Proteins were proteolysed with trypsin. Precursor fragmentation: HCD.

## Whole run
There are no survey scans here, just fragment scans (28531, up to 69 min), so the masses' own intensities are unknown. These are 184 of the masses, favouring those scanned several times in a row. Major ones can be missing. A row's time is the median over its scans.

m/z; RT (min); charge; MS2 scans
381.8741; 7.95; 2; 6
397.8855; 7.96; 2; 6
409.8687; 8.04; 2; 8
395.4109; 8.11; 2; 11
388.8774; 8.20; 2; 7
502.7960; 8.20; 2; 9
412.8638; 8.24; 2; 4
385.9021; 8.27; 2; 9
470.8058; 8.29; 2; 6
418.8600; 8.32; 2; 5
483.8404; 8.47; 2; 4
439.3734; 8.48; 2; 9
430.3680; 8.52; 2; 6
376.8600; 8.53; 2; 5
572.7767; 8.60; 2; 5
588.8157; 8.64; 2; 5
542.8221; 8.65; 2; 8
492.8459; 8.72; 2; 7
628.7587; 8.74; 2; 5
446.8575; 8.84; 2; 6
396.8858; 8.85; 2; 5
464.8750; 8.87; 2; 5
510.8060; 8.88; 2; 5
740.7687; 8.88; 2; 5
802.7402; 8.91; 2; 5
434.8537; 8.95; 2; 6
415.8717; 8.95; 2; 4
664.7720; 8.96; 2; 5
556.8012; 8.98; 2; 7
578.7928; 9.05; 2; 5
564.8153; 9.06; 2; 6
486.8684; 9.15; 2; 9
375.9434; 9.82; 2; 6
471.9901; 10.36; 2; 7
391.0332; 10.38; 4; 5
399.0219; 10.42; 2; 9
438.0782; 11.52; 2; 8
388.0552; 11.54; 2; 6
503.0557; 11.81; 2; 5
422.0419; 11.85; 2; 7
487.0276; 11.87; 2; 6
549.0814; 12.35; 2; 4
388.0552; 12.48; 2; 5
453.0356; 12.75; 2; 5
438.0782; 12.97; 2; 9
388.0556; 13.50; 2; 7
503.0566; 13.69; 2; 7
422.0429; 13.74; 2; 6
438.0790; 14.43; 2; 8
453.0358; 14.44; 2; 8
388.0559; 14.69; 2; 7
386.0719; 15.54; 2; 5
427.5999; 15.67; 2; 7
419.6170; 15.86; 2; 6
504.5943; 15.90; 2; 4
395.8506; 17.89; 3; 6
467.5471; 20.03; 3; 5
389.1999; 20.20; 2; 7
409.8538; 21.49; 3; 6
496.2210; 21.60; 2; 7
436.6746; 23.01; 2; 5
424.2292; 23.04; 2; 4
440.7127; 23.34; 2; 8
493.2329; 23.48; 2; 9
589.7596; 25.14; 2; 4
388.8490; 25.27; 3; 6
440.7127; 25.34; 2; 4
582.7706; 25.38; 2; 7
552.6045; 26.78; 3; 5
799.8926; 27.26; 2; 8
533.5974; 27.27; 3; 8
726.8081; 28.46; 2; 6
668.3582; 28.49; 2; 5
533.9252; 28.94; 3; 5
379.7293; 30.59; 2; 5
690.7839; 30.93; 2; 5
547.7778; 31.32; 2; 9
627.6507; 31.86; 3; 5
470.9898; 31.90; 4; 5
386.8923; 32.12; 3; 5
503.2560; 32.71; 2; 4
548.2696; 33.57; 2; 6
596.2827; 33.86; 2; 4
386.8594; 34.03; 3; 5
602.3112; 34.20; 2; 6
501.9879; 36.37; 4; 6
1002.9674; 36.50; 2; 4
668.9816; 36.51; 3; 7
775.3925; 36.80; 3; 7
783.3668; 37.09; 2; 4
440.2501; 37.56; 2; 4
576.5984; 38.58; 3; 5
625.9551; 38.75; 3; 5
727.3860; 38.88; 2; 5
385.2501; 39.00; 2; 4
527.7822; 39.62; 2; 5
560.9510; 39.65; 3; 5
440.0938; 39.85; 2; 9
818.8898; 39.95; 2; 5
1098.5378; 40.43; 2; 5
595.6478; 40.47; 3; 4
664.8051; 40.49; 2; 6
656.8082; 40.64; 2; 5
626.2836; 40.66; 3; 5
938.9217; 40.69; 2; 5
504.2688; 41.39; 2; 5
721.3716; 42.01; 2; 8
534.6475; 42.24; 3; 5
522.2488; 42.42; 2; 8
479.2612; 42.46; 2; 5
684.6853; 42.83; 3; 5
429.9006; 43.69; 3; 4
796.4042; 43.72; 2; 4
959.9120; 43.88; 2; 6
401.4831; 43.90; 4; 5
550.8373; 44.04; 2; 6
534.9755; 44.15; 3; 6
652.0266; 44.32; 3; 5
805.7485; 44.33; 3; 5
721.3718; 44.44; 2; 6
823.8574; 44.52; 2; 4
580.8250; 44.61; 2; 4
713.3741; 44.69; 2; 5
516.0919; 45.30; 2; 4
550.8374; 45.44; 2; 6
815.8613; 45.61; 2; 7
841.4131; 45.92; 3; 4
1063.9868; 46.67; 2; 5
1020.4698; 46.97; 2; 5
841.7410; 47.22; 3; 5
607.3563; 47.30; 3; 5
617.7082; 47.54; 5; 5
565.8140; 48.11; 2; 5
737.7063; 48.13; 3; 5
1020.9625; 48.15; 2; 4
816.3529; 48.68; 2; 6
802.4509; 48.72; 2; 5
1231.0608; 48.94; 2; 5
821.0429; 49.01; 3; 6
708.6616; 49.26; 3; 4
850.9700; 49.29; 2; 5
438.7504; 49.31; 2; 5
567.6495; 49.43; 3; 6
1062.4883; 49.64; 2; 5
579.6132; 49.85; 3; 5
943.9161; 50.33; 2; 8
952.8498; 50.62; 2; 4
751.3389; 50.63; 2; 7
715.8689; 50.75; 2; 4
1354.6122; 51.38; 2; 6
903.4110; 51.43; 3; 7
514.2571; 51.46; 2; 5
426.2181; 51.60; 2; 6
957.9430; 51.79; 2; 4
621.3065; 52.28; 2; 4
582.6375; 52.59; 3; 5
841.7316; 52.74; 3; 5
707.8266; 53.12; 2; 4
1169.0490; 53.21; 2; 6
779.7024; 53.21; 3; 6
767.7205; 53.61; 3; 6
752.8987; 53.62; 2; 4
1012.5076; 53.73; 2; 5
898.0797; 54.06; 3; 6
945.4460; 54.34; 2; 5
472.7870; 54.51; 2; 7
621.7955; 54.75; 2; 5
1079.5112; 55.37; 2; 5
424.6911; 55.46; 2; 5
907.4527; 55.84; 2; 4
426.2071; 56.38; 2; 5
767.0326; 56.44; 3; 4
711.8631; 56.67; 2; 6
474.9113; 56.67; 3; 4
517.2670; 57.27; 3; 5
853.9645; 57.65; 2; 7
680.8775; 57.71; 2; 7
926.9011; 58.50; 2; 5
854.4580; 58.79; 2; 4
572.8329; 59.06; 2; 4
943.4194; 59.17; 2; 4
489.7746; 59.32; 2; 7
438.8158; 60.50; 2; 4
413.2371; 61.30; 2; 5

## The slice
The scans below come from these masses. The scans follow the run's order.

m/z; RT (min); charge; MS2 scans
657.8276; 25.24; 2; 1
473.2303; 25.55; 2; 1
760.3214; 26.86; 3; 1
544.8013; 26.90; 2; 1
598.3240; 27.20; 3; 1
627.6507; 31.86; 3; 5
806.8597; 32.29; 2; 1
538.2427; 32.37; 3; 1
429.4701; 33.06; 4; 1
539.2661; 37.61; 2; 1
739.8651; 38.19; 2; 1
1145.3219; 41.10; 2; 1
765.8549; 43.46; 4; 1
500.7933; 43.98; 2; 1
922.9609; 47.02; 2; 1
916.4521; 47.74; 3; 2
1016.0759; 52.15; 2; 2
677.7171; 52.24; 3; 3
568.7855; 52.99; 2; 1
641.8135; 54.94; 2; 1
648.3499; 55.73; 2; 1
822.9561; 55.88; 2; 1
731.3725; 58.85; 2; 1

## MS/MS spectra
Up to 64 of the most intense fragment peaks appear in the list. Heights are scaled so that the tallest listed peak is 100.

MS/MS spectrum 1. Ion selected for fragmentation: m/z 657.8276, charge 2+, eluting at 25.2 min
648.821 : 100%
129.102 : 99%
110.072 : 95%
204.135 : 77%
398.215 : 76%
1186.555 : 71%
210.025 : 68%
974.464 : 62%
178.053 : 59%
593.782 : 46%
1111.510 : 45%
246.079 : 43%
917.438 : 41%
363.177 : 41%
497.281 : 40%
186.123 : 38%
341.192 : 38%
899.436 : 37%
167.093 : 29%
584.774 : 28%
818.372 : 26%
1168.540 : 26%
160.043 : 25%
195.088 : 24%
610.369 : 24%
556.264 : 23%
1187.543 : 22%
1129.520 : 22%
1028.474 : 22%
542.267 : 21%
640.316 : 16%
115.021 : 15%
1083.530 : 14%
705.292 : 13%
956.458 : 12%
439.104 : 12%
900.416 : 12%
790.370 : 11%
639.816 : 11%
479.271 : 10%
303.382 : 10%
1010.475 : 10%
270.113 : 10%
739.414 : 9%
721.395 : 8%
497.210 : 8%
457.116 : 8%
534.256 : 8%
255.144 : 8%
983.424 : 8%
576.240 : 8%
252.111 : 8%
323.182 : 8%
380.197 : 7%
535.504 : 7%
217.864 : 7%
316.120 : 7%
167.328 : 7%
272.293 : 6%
Peak assignments:
m/z 204.135: y2 +GK
m/z 341.192: y3 +H
m/z 398.215: y4 +G
m/z 497.281: y5 +V
m/z 610.369: y6 +I
m/z 739.414: y7 +E
m/z 899.436: y8 +C[+57.0215]
m/z 1028.474: y9 +E
m/z 1129.520: y10 +T
m/z 1186.555: y11 +G
m/z 593.782: y11++
m/z 186.123: b2 +KG
m/z 576.240: b5 +TEC[+57.0215]
m/z 705.292: b6 +E
m/z 818.372: b7 +I
m/z 917.438: b8 +V
m/z 974.464: b9 +G
m/z 1111.510: b10 +H
m/z 556.264: b10++
m/z 1168.540: b11 +G
m/z 584.774: b11++
m/z 129.102: y1-H2O
m/z 323.182: y3-H2O
m/z 721.395: y7-H2O
m/z 1010.475: y9-H2O
m/z 900.416: b8-NH3
m/z 956.458: b9-H2O
m/z 1083.530: a10
m/z 648.821: p-H2O++
m/z 167.093: GH-CO internal
m/z 195.088: GH internal
m/z 110.072: imm H
Best candidate: KGTEC[+57.0215]EIVGHGK
Certainty: 0.99

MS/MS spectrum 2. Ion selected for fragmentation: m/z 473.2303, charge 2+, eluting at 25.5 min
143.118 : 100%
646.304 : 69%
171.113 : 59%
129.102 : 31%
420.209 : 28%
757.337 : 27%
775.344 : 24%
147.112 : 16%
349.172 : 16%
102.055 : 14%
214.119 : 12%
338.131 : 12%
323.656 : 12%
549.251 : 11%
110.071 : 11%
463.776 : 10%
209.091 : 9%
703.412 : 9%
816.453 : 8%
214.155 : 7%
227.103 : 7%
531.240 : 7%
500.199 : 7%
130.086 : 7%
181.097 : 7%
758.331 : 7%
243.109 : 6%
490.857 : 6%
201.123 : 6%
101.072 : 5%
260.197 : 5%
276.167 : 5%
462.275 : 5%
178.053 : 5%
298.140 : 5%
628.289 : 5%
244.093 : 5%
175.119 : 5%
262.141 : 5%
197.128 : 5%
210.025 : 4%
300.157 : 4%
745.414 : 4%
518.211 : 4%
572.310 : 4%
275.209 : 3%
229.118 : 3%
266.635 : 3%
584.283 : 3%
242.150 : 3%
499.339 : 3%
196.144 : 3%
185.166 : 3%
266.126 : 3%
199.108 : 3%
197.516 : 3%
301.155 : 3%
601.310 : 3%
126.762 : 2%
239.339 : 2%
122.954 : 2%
Peak assignments:
m/z 147.112: y1 +K
m/z 262.141: y2 +D
m/z 349.172: y3 +S
m/z 420.209: y4 +A
m/z 549.251: y5 +E
m/z 646.304: y6 +P
m/z 323.656: y6++
m/z 775.344: y7 +E
m/z 171.113: b2 +AV
m/z 300.157: b3 +E
m/z 129.102: y1-H2O
m/z 130.086: y1-NH3
m/z 531.240: y5-H2O
m/z 266.126: y5-H2O++
m/z 628.289: y6-H2O
m/z 757.337: y7-H2O
m/z 143.118: a2
m/z 199.108: EP-CO internal
m/z 201.123: VE-CO internal
m/z 209.091: EP-H2O internal
m/z 227.103: EP internal
m/z 229.118: VE internal
m/z 298.140: PEA internal
m/z 500.199: PEASD internal
m/z 102.055: imm E
Best candidate: AVEPEASDK
Certainty: 0.99

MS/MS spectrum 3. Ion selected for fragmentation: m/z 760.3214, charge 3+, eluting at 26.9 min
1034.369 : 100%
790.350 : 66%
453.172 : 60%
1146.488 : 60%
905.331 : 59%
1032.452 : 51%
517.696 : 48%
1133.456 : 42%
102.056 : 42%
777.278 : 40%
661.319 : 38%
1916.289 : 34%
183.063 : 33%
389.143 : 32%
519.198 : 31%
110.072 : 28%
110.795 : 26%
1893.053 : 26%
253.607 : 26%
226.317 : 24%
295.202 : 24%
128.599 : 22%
Peak assignments:
m/z 661.319: y6
m/z 790.350: y7 +E
m/z 1032.452: y10 +GNA
m/z 1146.488: y11 +N
m/z 519.198: b4
m/z 777.278: b6 +EE
m/z 389.143: b6++
m/z 905.331: b7 +Q
m/z 453.172: b7++
m/z 1034.369: b8 +E
m/z 517.696: b8++
m/z 1133.456: b9 +V
m/z 102.056: imm E
m/z 110.072: imm H
Best candidate: HHDEEEQEVNGNAEEEANAK
Certainty: 0.90

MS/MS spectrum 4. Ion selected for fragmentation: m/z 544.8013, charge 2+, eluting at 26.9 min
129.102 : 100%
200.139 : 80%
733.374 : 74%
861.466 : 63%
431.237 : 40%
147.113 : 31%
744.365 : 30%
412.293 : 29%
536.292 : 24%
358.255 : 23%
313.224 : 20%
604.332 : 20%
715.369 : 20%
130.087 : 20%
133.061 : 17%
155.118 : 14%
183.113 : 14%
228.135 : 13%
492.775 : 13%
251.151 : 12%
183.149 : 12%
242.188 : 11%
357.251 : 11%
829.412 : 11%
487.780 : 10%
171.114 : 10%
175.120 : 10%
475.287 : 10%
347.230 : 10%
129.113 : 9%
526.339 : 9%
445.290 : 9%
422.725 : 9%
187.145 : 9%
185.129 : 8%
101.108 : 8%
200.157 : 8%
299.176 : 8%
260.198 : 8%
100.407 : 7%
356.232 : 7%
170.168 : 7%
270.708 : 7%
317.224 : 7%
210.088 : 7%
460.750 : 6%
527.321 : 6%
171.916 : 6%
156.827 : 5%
Peak assignments:
m/z 147.113: y1 +K
m/z 260.198: y2 +L
m/z 347.230: y3 +S
m/z 475.287: y4 +Q
m/z 604.332: y5 +E
m/z 733.374: y6 +E
m/z 861.466: y7 +K
m/z 431.237: y7++
m/z 487.780: y8++ +L
m/z 228.135: b2 +NL
m/z 356.232: b3 +K
m/z 829.412: b7
m/z 129.102: y1-H2O
m/z 130.087: y1-NH3
m/z 242.188: y2-H2O
m/z 715.369: y6-H2O
m/z 422.725: y7-NH3++
m/z 200.139: a2
m/z 536.292: p-NH3++
m/z 101.108: imm K
Best candidate: NLKEEQSLK
Certainty: 0.99

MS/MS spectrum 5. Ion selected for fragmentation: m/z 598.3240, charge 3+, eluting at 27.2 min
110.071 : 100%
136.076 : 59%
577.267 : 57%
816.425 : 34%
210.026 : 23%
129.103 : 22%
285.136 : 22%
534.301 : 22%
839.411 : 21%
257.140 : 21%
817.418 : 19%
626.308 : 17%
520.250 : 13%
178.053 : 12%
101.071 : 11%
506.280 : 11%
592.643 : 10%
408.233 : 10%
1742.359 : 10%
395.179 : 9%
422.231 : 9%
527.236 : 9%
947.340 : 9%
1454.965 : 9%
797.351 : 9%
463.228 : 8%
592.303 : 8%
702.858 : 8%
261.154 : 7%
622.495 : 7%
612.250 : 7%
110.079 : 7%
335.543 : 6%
Peak assignments: no ion series assigned
Best candidate: unknown

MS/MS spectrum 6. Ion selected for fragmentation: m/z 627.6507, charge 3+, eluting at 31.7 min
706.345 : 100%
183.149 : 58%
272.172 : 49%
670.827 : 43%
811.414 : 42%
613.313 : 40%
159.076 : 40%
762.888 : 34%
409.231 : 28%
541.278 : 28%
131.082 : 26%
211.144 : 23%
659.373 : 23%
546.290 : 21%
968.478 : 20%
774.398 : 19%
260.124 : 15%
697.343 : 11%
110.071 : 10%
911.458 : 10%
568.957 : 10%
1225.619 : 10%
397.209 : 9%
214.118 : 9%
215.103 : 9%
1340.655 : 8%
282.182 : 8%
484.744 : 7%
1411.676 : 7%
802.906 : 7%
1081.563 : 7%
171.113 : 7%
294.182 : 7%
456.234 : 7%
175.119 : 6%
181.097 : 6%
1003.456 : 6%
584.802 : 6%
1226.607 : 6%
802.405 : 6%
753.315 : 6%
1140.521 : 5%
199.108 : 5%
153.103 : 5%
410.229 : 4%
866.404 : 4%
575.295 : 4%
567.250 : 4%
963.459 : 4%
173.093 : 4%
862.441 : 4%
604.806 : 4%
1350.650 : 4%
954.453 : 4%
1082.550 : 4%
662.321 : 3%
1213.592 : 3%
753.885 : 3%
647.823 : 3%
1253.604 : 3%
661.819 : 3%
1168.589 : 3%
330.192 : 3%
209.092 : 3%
Peak assignments: no ion series assigned
Best candidate: unassigned

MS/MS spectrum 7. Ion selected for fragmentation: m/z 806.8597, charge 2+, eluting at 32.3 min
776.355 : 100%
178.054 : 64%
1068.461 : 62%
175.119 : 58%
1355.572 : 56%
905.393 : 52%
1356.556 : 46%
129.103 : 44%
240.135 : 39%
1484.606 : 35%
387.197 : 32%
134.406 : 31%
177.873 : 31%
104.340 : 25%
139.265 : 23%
Peak assignments:
m/z 175.119: y1 +R
m/z 387.197: y3 +PD
m/z 776.355: y6 +PYE
m/z 905.393: y7 +E
m/z 1068.461: y8 +Y
m/z 1355.572: y11 +ASE
m/z 1484.606: y12 +E
m/z 240.135: b2-H2O
Best candidate: KEASEYEPYEPDR
Certainty: 0.99

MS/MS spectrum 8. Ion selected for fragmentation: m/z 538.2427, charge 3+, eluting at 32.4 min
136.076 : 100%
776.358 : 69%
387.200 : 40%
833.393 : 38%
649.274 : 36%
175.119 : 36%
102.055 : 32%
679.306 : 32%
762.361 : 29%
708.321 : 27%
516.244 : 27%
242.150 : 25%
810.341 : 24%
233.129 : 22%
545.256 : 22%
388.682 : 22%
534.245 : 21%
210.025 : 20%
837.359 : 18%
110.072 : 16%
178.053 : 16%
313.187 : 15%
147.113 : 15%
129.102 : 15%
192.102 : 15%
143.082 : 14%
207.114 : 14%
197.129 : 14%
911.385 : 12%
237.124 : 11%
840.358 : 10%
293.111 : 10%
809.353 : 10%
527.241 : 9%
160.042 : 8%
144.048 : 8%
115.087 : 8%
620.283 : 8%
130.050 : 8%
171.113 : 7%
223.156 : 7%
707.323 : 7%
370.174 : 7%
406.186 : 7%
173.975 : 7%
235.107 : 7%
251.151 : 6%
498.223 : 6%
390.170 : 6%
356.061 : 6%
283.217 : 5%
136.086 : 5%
The same neutral mass as scan 7, at another charge and at about the same time. Recurring here: that scan's y1, y3 and y6.
Peak assignments:
m/z 175.119: y1 +R
m/z 387.200: y3 +PD
m/z 516.244: y4 +E
m/z 679.306: y5 +Y
m/z 776.358: y6 +P
m/z 388.682: y6++
m/z 545.256: b5
m/z 708.321: b6 +Y
m/z 837.359: b7 +E
m/z 370.174: y3-NH3
m/z 527.241: b5-H2O
m/z 293.111: EY internal
m/z 102.055: imm E
m/z 136.076: imm Y
Best candidate: KEASEYEPYEPDR
Certainty: 0.99

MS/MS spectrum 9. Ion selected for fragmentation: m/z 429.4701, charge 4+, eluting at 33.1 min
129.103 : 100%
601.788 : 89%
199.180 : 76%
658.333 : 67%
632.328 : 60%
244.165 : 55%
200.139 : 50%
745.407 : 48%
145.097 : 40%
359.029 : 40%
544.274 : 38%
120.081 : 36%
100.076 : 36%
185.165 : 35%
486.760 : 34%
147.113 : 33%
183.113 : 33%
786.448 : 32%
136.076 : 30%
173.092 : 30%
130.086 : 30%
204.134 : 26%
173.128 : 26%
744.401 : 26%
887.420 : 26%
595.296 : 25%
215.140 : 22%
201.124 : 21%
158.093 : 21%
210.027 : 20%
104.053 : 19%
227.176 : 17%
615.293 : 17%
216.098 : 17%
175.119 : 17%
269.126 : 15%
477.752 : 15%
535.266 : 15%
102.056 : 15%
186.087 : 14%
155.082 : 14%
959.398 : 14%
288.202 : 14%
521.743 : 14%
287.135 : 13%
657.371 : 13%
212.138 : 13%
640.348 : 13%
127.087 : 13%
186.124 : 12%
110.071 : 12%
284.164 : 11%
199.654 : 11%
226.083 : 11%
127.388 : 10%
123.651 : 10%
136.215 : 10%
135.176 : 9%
Peak assignments:
m/z 147.113: y1 +K
m/z 244.165: y2 +P
m/z 786.448: y6
m/z 486.760: y8++ +AD
m/z 544.274: y9++ +D
m/z 601.788: y10++ +D
m/z 658.333: y11++ +L
m/z 173.092: b2 +AT
m/z 287.135: b3 +N
m/z 129.103: y1-H2O
m/z 130.086: y1-NH3
m/z 640.348: y5-H2O
m/z 477.752: y8-H2O++
m/z 535.266: y9-H2O++
m/z 155.082: b2-H2O
m/z 269.126: b3-H2O
m/z 145.097: a2
m/z 102.056: imm E
Best candidate: ATNLLDDADKEREPK
Certainty: 0.99

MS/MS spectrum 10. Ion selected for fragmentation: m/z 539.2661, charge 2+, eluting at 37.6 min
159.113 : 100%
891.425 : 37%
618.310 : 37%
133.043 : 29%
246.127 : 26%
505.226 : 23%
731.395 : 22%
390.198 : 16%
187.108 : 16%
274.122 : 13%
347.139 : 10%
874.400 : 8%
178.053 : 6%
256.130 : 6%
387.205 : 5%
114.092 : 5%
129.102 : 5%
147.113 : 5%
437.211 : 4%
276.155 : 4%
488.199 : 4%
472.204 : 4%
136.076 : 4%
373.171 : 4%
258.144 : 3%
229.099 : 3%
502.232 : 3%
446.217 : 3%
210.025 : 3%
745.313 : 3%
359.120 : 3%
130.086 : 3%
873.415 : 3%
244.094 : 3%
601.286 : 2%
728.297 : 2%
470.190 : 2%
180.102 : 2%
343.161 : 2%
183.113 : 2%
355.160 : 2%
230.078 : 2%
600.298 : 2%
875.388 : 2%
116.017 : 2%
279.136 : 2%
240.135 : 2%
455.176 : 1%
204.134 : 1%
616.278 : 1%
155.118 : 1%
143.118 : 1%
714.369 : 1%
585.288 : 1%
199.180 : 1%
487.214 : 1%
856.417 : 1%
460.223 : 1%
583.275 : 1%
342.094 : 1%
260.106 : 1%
Peak assignments:
m/z 147.113: y1 +K
m/z 276.155: y2 +E
m/z 390.198: y3 +N
m/z 505.226: y4 +D
m/z 618.310: y5 +L
m/z 731.395: y6 +L
m/z 891.425: y7 +C[+57.0215]
m/z 446.217: y7++
m/z 187.108: b2 +SV
m/z 347.139: b3 +C[+57.0215]
m/z 460.223: b4 +L
m/z 129.102: y1-H2O
m/z 130.086: y1-NH3
m/z 258.144: y2-H2O
m/z 373.171: y3-NH3
m/z 487.214: y4-H2O
m/z 488.199: y4-NH3
m/z 600.298: y5-H2O
m/z 601.286: y5-NH3
m/z 714.369: y6-NH3
m/z 873.415: y7-H2O
m/z 874.400: y7-NH3
m/z 437.211: y7-H2O++
m/z 159.113: a2
m/z 230.078: DN internal
m/z 244.094: NE internal
m/z 246.127: C[+57.0215]L-CO internal
m/z 260.106: VC[+57.0215] internal
m/z 274.122: C[+57.0215]L internal
m/z 343.161: LDN internal
m/z 359.120: DNE internal
m/z 387.205: C[+57.0215]LL internal
m/z 472.204: LDNE internal
m/z 502.232: C[+57.0215]LLD internal
m/z 133.043: imm C(cam)
Best candidate: SVC[+57.0215]LLDNEK
Certainty: 0.99

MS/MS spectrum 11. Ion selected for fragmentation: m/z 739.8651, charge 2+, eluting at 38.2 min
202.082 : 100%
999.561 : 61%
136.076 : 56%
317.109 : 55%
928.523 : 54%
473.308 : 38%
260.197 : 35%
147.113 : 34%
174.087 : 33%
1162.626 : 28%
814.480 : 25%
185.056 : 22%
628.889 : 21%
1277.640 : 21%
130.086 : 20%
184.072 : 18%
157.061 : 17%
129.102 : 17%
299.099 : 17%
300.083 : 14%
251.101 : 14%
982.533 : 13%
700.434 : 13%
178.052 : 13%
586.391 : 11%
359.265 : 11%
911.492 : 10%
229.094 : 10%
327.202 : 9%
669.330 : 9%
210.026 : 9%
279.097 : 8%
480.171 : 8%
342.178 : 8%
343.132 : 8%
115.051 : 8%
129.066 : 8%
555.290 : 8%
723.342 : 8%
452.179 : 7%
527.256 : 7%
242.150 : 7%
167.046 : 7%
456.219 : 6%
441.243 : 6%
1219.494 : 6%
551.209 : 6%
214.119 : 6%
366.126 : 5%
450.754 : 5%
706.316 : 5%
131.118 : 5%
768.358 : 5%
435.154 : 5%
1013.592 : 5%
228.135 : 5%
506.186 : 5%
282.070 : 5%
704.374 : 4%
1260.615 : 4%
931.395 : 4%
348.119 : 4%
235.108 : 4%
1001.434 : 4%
Peak assignments:
m/z 147.113: y1 +K
m/z 260.197: y2 +I
m/z 359.265: y3 +V
m/z 473.308: y4 +N
m/z 586.391: y5 +I
m/z 700.434: y6 +N
m/z 814.480: y7 +N
m/z 928.523: y8 +N
m/z 999.561: y9 +A
m/z 1162.626: y10 +Y
m/z 1277.640: y11 +D
m/z 202.082: b2 +NS
m/z 317.109: b3 +D
m/z 480.171: b4 +Y
m/z 551.209: b5 +A
m/z 129.102: y1-H2O
m/z 130.086: y1-NH3
m/z 911.492: y8-NH3
m/z 982.533: y9-NH3
m/z 1260.615: y11-NH3
m/z 184.072: b2-H2O
m/z 185.056: b2-NH3
m/z 299.099: b3-H2O
m/z 300.083: b3-NH3
m/z 174.087: a2
m/z 452.179: a4
m/z 214.119: NV internal
m/z 228.135: NI internal
m/z 229.094: NN internal
m/z 235.108: YA internal
m/z 251.101: DY-CO internal
m/z 279.097: DY internal
m/z 327.202: INV internal
m/z 342.178: NNI internal
m/z 348.119: SDY-H2O internal
m/z 366.126: SDY internal
m/z 441.243: NINV internal
m/z 456.219: NNNI internal
m/z 136.076: imm Y
Best candidate: NSDYANNNINVIK
Certainty: 0.99

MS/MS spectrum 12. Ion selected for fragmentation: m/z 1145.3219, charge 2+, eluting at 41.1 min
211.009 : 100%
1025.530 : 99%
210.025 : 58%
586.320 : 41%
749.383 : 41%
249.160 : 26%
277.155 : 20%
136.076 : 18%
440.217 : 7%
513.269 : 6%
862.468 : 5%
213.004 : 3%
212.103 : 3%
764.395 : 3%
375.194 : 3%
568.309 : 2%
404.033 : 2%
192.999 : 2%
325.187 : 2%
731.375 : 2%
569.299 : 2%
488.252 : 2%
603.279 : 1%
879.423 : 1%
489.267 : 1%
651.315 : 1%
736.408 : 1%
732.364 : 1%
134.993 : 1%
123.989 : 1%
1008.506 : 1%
Peak assignments: no ion series assigned
Best candidate: no confident match

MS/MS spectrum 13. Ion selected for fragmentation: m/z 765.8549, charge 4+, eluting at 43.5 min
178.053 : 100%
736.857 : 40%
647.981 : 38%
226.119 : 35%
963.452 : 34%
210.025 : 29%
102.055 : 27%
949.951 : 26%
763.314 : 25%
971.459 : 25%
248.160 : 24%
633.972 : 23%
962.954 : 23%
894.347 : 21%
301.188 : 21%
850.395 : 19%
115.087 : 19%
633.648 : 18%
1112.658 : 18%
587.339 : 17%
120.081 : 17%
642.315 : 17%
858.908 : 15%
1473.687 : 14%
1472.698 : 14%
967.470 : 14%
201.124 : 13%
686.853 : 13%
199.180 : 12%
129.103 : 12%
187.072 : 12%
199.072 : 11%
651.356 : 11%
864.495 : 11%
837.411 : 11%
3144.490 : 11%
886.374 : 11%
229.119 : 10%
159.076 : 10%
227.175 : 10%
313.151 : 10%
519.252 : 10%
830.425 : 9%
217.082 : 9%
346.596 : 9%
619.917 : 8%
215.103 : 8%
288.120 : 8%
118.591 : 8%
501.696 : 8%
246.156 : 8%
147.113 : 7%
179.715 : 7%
Peak assignments:
m/z 147.113: y1 +K
m/z 248.160: y2 +T
m/z 587.339: y5 +PLE
m/z 830.425: y7 +EN
m/z 967.470: y8 +H
m/z 1472.698: y13
m/z 736.857: y13++
m/z 971.459: y17++
m/z 647.981: y17+++
m/z 215.103: b2 +VD
m/z 129.103: y1-H2O
m/z 962.954: y17-NH3++
m/z 886.374: b9-NH3
m/z 288.120: TGE internal
m/z 102.055: imm E
m/z 120.081: imm F
m/z 963.452: y17-NH3++ M+1
Best candidate: VDNSSLTGESEPQ[+0.9840]SRGAEFTHENPLETK
Certainty: 0.60
Other possibilities: VDN[+0.9840]SSLTGESEPQSRGAEFTHENPLETK [0.25]; VDNSSLTGESEPQSRGAEFTHEN[+0.9840]PLETK [0.05]

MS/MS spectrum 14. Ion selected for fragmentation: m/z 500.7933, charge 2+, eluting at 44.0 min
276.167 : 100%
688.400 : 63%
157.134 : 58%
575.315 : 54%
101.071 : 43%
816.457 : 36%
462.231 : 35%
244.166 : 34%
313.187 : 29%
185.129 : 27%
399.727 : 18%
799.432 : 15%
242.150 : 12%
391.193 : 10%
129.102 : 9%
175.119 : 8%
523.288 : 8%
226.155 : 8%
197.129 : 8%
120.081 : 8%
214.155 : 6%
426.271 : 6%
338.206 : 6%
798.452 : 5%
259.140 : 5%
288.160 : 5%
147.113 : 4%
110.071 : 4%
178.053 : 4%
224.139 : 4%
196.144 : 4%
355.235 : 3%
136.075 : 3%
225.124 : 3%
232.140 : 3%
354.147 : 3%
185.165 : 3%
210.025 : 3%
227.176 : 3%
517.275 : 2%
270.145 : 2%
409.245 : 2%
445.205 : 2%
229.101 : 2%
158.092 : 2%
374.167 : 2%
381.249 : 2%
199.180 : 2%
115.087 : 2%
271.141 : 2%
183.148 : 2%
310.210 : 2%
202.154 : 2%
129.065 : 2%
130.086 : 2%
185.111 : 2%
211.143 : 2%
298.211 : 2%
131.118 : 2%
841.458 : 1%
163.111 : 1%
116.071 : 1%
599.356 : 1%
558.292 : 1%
Peak assignments:
m/z 175.119: y1 +R
m/z 276.167: y2 +T
m/z 391.193: y3 +D
m/z 462.231: y4 +A
m/z 575.315: y5 +L
m/z 288.160: y5++
m/z 688.400: y6 +L
m/z 816.457: y7 +Q
m/z 185.129: b2 +AL
m/z 313.187: b3 +Q
m/z 426.271: b4 +L
m/z 158.092: y1-NH3
m/z 259.140: y2-NH3
m/z 374.167: y3-NH3
m/z 445.205: y4-NH3
m/z 558.292: y5-NH3
m/z 798.452: y7-H2O
m/z 799.432: y7-NH3
m/z 399.727: y7-H2O++
m/z 409.245: b4-NH3
m/z 157.134: a2
m/z 199.180: LL-CO internal
m/z 214.155: LQ-CO internal
m/z 227.176: LL internal
m/z 242.150: LQ internal
m/z 298.211: LLA internal
m/z 355.235: LQL internal
m/z 101.071: imm Q
Best candidate: ALQLLADTR
Certainty: 0.99

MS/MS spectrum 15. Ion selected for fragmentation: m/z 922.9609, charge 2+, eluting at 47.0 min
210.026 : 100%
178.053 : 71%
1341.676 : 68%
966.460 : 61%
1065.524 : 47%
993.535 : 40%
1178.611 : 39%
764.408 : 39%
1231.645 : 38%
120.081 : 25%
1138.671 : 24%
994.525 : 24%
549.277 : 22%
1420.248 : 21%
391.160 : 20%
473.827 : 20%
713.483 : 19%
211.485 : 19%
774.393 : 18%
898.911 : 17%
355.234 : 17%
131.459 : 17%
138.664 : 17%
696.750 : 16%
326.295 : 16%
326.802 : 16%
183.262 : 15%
Peak assignments:
m/z 764.408: y7
m/z 966.460: y9 +SD
m/z 1065.524: y10 +V
m/z 1178.611: y11 +L
m/z 1341.676: y12 +Y
m/z 391.160: b4
m/z 120.081: imm F
Best candidate: GEFGIYLVSDGGSKPYR
Certainty: 0.90

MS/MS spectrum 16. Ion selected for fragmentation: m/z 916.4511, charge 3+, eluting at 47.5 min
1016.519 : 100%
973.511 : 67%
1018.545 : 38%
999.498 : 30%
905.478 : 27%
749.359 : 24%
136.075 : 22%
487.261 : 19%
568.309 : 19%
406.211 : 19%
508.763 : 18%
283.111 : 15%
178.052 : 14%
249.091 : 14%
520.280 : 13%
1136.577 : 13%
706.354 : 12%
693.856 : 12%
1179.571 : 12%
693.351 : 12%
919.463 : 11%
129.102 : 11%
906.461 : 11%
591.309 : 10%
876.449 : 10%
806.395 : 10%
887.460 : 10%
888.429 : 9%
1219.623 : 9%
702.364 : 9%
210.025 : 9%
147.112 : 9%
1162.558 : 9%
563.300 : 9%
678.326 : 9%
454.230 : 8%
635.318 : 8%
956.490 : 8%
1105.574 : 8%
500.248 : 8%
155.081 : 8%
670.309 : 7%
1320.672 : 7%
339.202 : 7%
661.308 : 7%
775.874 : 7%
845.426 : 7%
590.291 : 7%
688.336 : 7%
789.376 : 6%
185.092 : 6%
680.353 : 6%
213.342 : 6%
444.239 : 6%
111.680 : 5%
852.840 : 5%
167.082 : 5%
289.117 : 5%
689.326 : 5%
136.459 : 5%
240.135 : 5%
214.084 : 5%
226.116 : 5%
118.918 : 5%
Peak assignments:
m/z 147.112: y1 +K
m/z 406.211: y3 +MQ
m/z 563.300: y4 +R[+0.9840]
m/z 678.326: y5 +D
m/z 749.359: y6 +A
m/z 919.463: y8 +GI
m/z 1016.519: y9 +P
m/z 508.763: y9++
m/z 1179.571: y10 +Y
m/z 590.291: y10++
m/z 520.280: b4
m/z 591.309: b5 +A
m/z 806.395: b7 +NT
m/z 905.478: b8 +V
m/z 1018.545: b9 +L
m/z 1105.574: b10 +S
m/z 1219.623: b12 +GG
m/z 1320.672: b13 +T
m/z 129.102: y1-H2O
m/z 661.308: y5-NH3
m/z 845.426: y7-NH3
m/z 999.498: y9-NH3
m/z 500.248: y9-NH3++
m/z 1162.558: y10-NH3
m/z 226.116: b2-H2O
m/z 339.202: b3-H2O
m/z 688.336: b6-NH3
m/z 789.376: b7-NH3
m/z 887.460: b8-H2O
m/z 888.429: b8-NH3
m/z 444.239: b8-H2O++
m/z 702.364: b14-H2O++
m/z 775.874: b15-H2O++
m/z 155.081: PG internal
m/z 249.091: TM[+15.9949] internal
m/z 454.230: PGIAD internal
m/z 136.075: imm Y
Best candidate: KDLYANTVLSGGTTM[+15.9949]YPGIADR[+0.9840]MQK
Certainty: 0.90

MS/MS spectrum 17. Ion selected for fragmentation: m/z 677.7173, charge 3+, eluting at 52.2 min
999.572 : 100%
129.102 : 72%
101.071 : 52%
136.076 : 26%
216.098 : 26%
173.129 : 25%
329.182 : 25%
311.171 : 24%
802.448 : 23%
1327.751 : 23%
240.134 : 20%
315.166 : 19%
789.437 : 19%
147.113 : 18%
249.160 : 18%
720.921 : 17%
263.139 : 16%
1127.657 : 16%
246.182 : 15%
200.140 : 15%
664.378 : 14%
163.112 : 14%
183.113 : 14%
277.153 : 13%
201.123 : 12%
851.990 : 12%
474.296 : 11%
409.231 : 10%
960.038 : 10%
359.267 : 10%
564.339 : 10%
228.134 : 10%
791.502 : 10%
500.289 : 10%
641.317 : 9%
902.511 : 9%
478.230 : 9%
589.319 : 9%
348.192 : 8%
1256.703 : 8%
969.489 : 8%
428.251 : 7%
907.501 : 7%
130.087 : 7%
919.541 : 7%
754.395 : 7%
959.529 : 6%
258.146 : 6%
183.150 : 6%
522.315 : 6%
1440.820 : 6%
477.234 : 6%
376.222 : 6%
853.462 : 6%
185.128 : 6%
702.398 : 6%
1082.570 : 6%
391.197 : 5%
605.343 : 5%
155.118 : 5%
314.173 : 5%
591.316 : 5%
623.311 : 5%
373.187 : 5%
Peak assignments:
m/z 147.113: y1 +K
m/z 246.182: y2 +V
m/z 359.267: y3 +I
m/z 474.296: y4 +D
m/z 589.319: y5 +D
m/z 702.398: y6 +I
m/z 789.437: y7 +S
m/z 902.511: y8 +L
m/z 999.572: y9 +P
m/z 500.289: y9++
m/z 1127.657: y10 +K
m/z 564.339: y10++
m/z 1256.703: y11 +E
m/z 1327.751: y12 +A
m/z 664.378: y12++
m/z 1440.820: y13 +I
m/z 720.921: y13++
m/z 802.448: y14++ +Y
m/z 851.990: y15++ +V
m/z 959.529: y17++ +SQ
m/z 201.123: b2 +LS
m/z 329.182: b3 +Q
m/z 428.251: b4 +V
m/z 591.316: b5 +Y
m/z 129.102: y1-H2O
m/z 130.087: y1-NH3
m/z 907.501: y16-NH3++
m/z 183.113: b2-H2O
m/z 311.171: b3-H2O
m/z 173.129: a2
m/z 185.128: IA internal
m/z 200.140: QV-CO internal
m/z 216.098: SQ internal
m/z 228.134: QV internal
m/z 240.134: EK-H2O internal
m/z 249.160: YI-CO internal
m/z 258.146: EK internal
m/z 263.139: VY internal
m/z 277.153: YI internal
m/z 314.173: IAE internal
m/z 315.166: SQV internal
m/z 348.192: YIA internal
m/z 376.222: VYI internal
m/z 391.197: QVY internal
m/z 477.234: YIAE internal
m/z 478.230: SQVY internal
m/z 641.317: PLSIDD internal
m/z 101.071: imm Q
m/z 136.076: imm Y
m/z 960.038: y17++ M+1
Best candidate: LSQVYIAEKPLSIDDIVK
Certainty: 0.99

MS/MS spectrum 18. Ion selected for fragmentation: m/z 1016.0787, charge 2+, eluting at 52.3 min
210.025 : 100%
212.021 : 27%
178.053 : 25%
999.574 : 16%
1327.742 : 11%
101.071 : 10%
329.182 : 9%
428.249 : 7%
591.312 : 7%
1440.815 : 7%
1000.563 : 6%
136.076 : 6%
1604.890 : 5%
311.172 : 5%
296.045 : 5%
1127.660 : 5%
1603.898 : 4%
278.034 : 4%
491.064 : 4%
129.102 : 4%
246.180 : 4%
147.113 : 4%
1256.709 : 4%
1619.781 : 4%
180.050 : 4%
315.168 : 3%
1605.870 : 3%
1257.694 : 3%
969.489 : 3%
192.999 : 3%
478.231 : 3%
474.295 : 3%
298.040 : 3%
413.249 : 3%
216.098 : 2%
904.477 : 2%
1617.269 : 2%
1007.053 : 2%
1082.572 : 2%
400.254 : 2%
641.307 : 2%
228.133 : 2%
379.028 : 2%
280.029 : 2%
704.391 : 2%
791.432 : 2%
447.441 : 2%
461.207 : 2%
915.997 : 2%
Same neutral mass as scan 17, at another charge and at about the same time. Recurring here: that scan's y1, y2, y4, y9, y10, y11, y12 and y13.
Peak assignments:
m/z 147.113: y1 +K
m/z 246.180: y2 +V
m/z 474.295: y4 +DI
m/z 999.574: y9
m/z 1127.660: y10 +K
m/z 1256.709: y11 +E
m/z 1327.742: y12 +A
m/z 1440.815: y13 +I
m/z 1603.898: y14 +Y
m/z 915.997: y16++ +QV
m/z 329.182: b3 +LSQ
m/z 428.249: b4 +V
m/z 591.312: b5 +Y
m/z 704.391: b6 +I
m/z 904.477: b8 +AE
m/z 129.102: y1-H2O
m/z 311.172: b3-H2O
m/z 400.254: a4
m/z 1007.053: p-H2O++
m/z 315.168: SQV internal
m/z 478.231: SQVY internal
m/z 101.071: imm Q
m/z 136.076: imm Y
m/z 1604.890: y14 M+1
Best candidate: LSQVYIAEKPLSIDDIVK
Certainty: 0.90

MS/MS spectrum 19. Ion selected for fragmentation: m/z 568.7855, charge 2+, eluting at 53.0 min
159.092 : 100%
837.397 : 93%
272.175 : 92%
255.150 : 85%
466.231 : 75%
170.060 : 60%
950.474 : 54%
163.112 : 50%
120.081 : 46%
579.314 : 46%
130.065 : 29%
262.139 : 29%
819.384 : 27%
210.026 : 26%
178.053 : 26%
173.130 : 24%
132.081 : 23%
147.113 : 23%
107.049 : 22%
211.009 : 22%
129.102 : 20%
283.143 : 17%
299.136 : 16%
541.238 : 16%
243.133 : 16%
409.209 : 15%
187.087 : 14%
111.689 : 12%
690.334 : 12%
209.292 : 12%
Peak assignments:
m/z 147.113: y1 +K
m/z 262.139: y2 +D
m/z 409.209: y3 +F
m/z 466.231: y4 +G
m/z 579.314: y5 +I
m/z 837.397: y7 +EE
m/z 950.474: y8 +L
m/z 129.102: y1-H2O
m/z 819.384: y7-H2O
m/z 272.175: a2
m/z 243.133: LE internal
m/z 120.081: imm F
m/z 159.092: imm W
Best candidate: WLEEIGFDK
Certainty: 0.99

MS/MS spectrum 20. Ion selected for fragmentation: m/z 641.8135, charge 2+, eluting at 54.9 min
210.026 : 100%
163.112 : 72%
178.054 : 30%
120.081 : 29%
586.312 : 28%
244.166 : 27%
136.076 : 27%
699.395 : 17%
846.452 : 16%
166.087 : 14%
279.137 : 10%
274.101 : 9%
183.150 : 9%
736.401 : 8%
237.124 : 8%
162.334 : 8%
Peak assignments:
m/z 586.312: y4
m/z 699.395: y5 +L
m/z 846.452: y6 +F
m/z 274.101: b3 +SDA
m/z 120.081: imm F
m/z 136.076: imm Y
Best candidate: SDAYFLPWQR
Certainty: 0.90

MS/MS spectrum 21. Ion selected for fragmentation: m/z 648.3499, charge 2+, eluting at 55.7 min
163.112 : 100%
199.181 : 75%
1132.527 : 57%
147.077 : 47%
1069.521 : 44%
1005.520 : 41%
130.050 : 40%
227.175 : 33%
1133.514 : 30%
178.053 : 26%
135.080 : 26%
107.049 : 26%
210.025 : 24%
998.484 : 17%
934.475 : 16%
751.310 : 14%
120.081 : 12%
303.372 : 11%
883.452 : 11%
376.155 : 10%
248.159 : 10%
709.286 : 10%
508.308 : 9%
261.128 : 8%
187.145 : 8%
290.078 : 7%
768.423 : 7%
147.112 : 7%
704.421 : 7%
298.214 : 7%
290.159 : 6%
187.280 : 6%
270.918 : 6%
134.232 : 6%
Peak assignments:
m/z 147.112: y1 +K
m/z 248.159: y2 +T
m/z 508.308: y4 +FI
m/z 768.423: y6 +LM[+15.9949]
m/z 883.452: y7 +N[+0.9840]
m/z 998.484: y8 +D
m/z 1069.521: y9 +A
m/z 227.175: b2 +LL
m/z 298.214: b3 +A
m/z 1005.520: y9-CH4SO
m/z 199.181: a2
m/z 120.081: imm F
Best candidate: LLADN[+0.9840]LM[+15.9949]FITK
Certainty: 0.99

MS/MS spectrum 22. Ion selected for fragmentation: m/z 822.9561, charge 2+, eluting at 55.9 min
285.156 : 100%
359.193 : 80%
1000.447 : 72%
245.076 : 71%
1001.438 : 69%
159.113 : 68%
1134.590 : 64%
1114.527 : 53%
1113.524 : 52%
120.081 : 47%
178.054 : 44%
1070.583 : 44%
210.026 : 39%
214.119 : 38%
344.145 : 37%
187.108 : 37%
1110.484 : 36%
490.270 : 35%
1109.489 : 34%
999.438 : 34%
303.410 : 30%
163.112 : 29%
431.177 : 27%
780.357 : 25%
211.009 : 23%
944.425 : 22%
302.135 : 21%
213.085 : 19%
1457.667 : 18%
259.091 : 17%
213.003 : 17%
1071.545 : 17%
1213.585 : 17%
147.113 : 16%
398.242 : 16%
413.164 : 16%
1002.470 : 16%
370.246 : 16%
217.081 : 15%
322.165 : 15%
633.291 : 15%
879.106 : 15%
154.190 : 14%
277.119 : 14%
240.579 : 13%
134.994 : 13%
Peak assignments:
m/z 147.113: y1 +K
m/z 490.270: y4 +PM[+15.9949]V
m/z 1134.590: y10
m/z 214.119: b2 +VN
m/z 285.156: b3 +A
m/z 398.242: b4 +I
m/z 370.246: a4
m/z 120.081: imm F
Best candidate: VNAILPGFIETPM[+15.9949]VK
Certainty: 0.80
Other possibilities: none of these [0.20]

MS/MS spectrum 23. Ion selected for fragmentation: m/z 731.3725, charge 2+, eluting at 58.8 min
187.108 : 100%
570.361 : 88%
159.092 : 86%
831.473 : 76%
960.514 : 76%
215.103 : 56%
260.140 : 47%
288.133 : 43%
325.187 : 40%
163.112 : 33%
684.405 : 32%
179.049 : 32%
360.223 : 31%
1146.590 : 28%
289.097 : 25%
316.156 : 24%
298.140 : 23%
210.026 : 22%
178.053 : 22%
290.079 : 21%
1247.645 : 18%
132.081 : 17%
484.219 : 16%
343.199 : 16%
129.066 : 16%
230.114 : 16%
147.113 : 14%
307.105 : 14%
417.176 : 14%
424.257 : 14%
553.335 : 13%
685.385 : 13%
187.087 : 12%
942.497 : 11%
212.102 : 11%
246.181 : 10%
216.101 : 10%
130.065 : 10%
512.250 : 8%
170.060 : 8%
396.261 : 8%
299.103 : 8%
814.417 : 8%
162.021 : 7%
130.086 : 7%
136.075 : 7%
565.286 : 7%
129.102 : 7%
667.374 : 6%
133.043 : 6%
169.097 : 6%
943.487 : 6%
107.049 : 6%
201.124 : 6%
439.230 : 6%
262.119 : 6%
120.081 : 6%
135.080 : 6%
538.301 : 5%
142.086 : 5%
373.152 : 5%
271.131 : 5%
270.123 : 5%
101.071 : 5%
Peak assignments:
m/z 147.113: y1 +K
m/z 246.181: y2 +V
m/z 360.223: y3 +N
m/z 570.361: y5 +PL
m/z 684.405: y6 +N
m/z 831.473: y7 +F
m/z 960.514: y8 +E
m/z 1146.590: y9 +W
m/z 1247.645: y10 +T
m/z 215.103: b2 +DV
m/z 129.102: y1-H2O
m/z 130.086: y1-NH3
m/z 343.199: y3-NH3
m/z 553.335: y5-NH3
m/z 667.374: y6-NH3
m/z 942.497: y8-H2O
m/z 943.487: y8-NH3
m/z 565.286: y9-NH3++
m/z 298.140: b3-H2O
m/z 484.219: b4-H2O
m/z 187.108: a2
m/z 201.124: VT internal
m/z 212.102: NP internal
m/z 260.140: TW-CO internal
m/z 262.119: FN internal
m/z 270.123: TW-H2O internal
m/z 288.133: TW internal
m/z 325.187: NPL internal
m/z 417.176: TWE internal
m/z 424.257: PLNV internal
m/z 439.230: NPLN internal
m/z 120.081: imm F
m/z 159.092: imm W
Best candidate: DVTWEFNPLNVK
Certainty: 0.99

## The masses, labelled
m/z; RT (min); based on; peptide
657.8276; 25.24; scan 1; KGTEC[+57.0215]EIVGHGK
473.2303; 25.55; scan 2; AVEPEASDK
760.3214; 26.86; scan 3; HHDEEEQEVNGNAEEEANAK
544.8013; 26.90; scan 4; NLKEEQSLK
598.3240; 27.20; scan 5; unknown
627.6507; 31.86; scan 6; unknown
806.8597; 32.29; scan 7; KEASEYEPYEPDR
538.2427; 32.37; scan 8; KEASEYEPYEPDR
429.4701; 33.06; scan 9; ATNLLDDADKEREPK
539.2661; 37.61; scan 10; SVC[+57.0215]LLDNEK
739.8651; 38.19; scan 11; NSDYANNNINVIK
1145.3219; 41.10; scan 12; unknown
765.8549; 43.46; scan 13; VDNSSLTGESEPQ[+0.9840]SRGAEFTHENPLETK (uncertain)
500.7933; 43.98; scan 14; ALQLLADTR
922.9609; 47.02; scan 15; GEFGIYLVSDGGSKPYR
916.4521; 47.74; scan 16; KDLYANTVLSGGTTM[+15.9949]YPGIADR[+0.9840]MQK
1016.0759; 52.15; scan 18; LSQVYIAEKPLSIDDIVK
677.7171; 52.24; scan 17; LSQVYIAEKPLSIDDIVK
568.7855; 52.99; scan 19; WLEEIGFDK
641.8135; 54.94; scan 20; SDAYFLPWQR
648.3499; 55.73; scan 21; LLADN[+0.9840]LM[+15.9949]FITK
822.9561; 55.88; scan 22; VNAILPGFIETPM[+15.9949]VK (uncertain)
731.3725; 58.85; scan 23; DVTWEFNPLNVK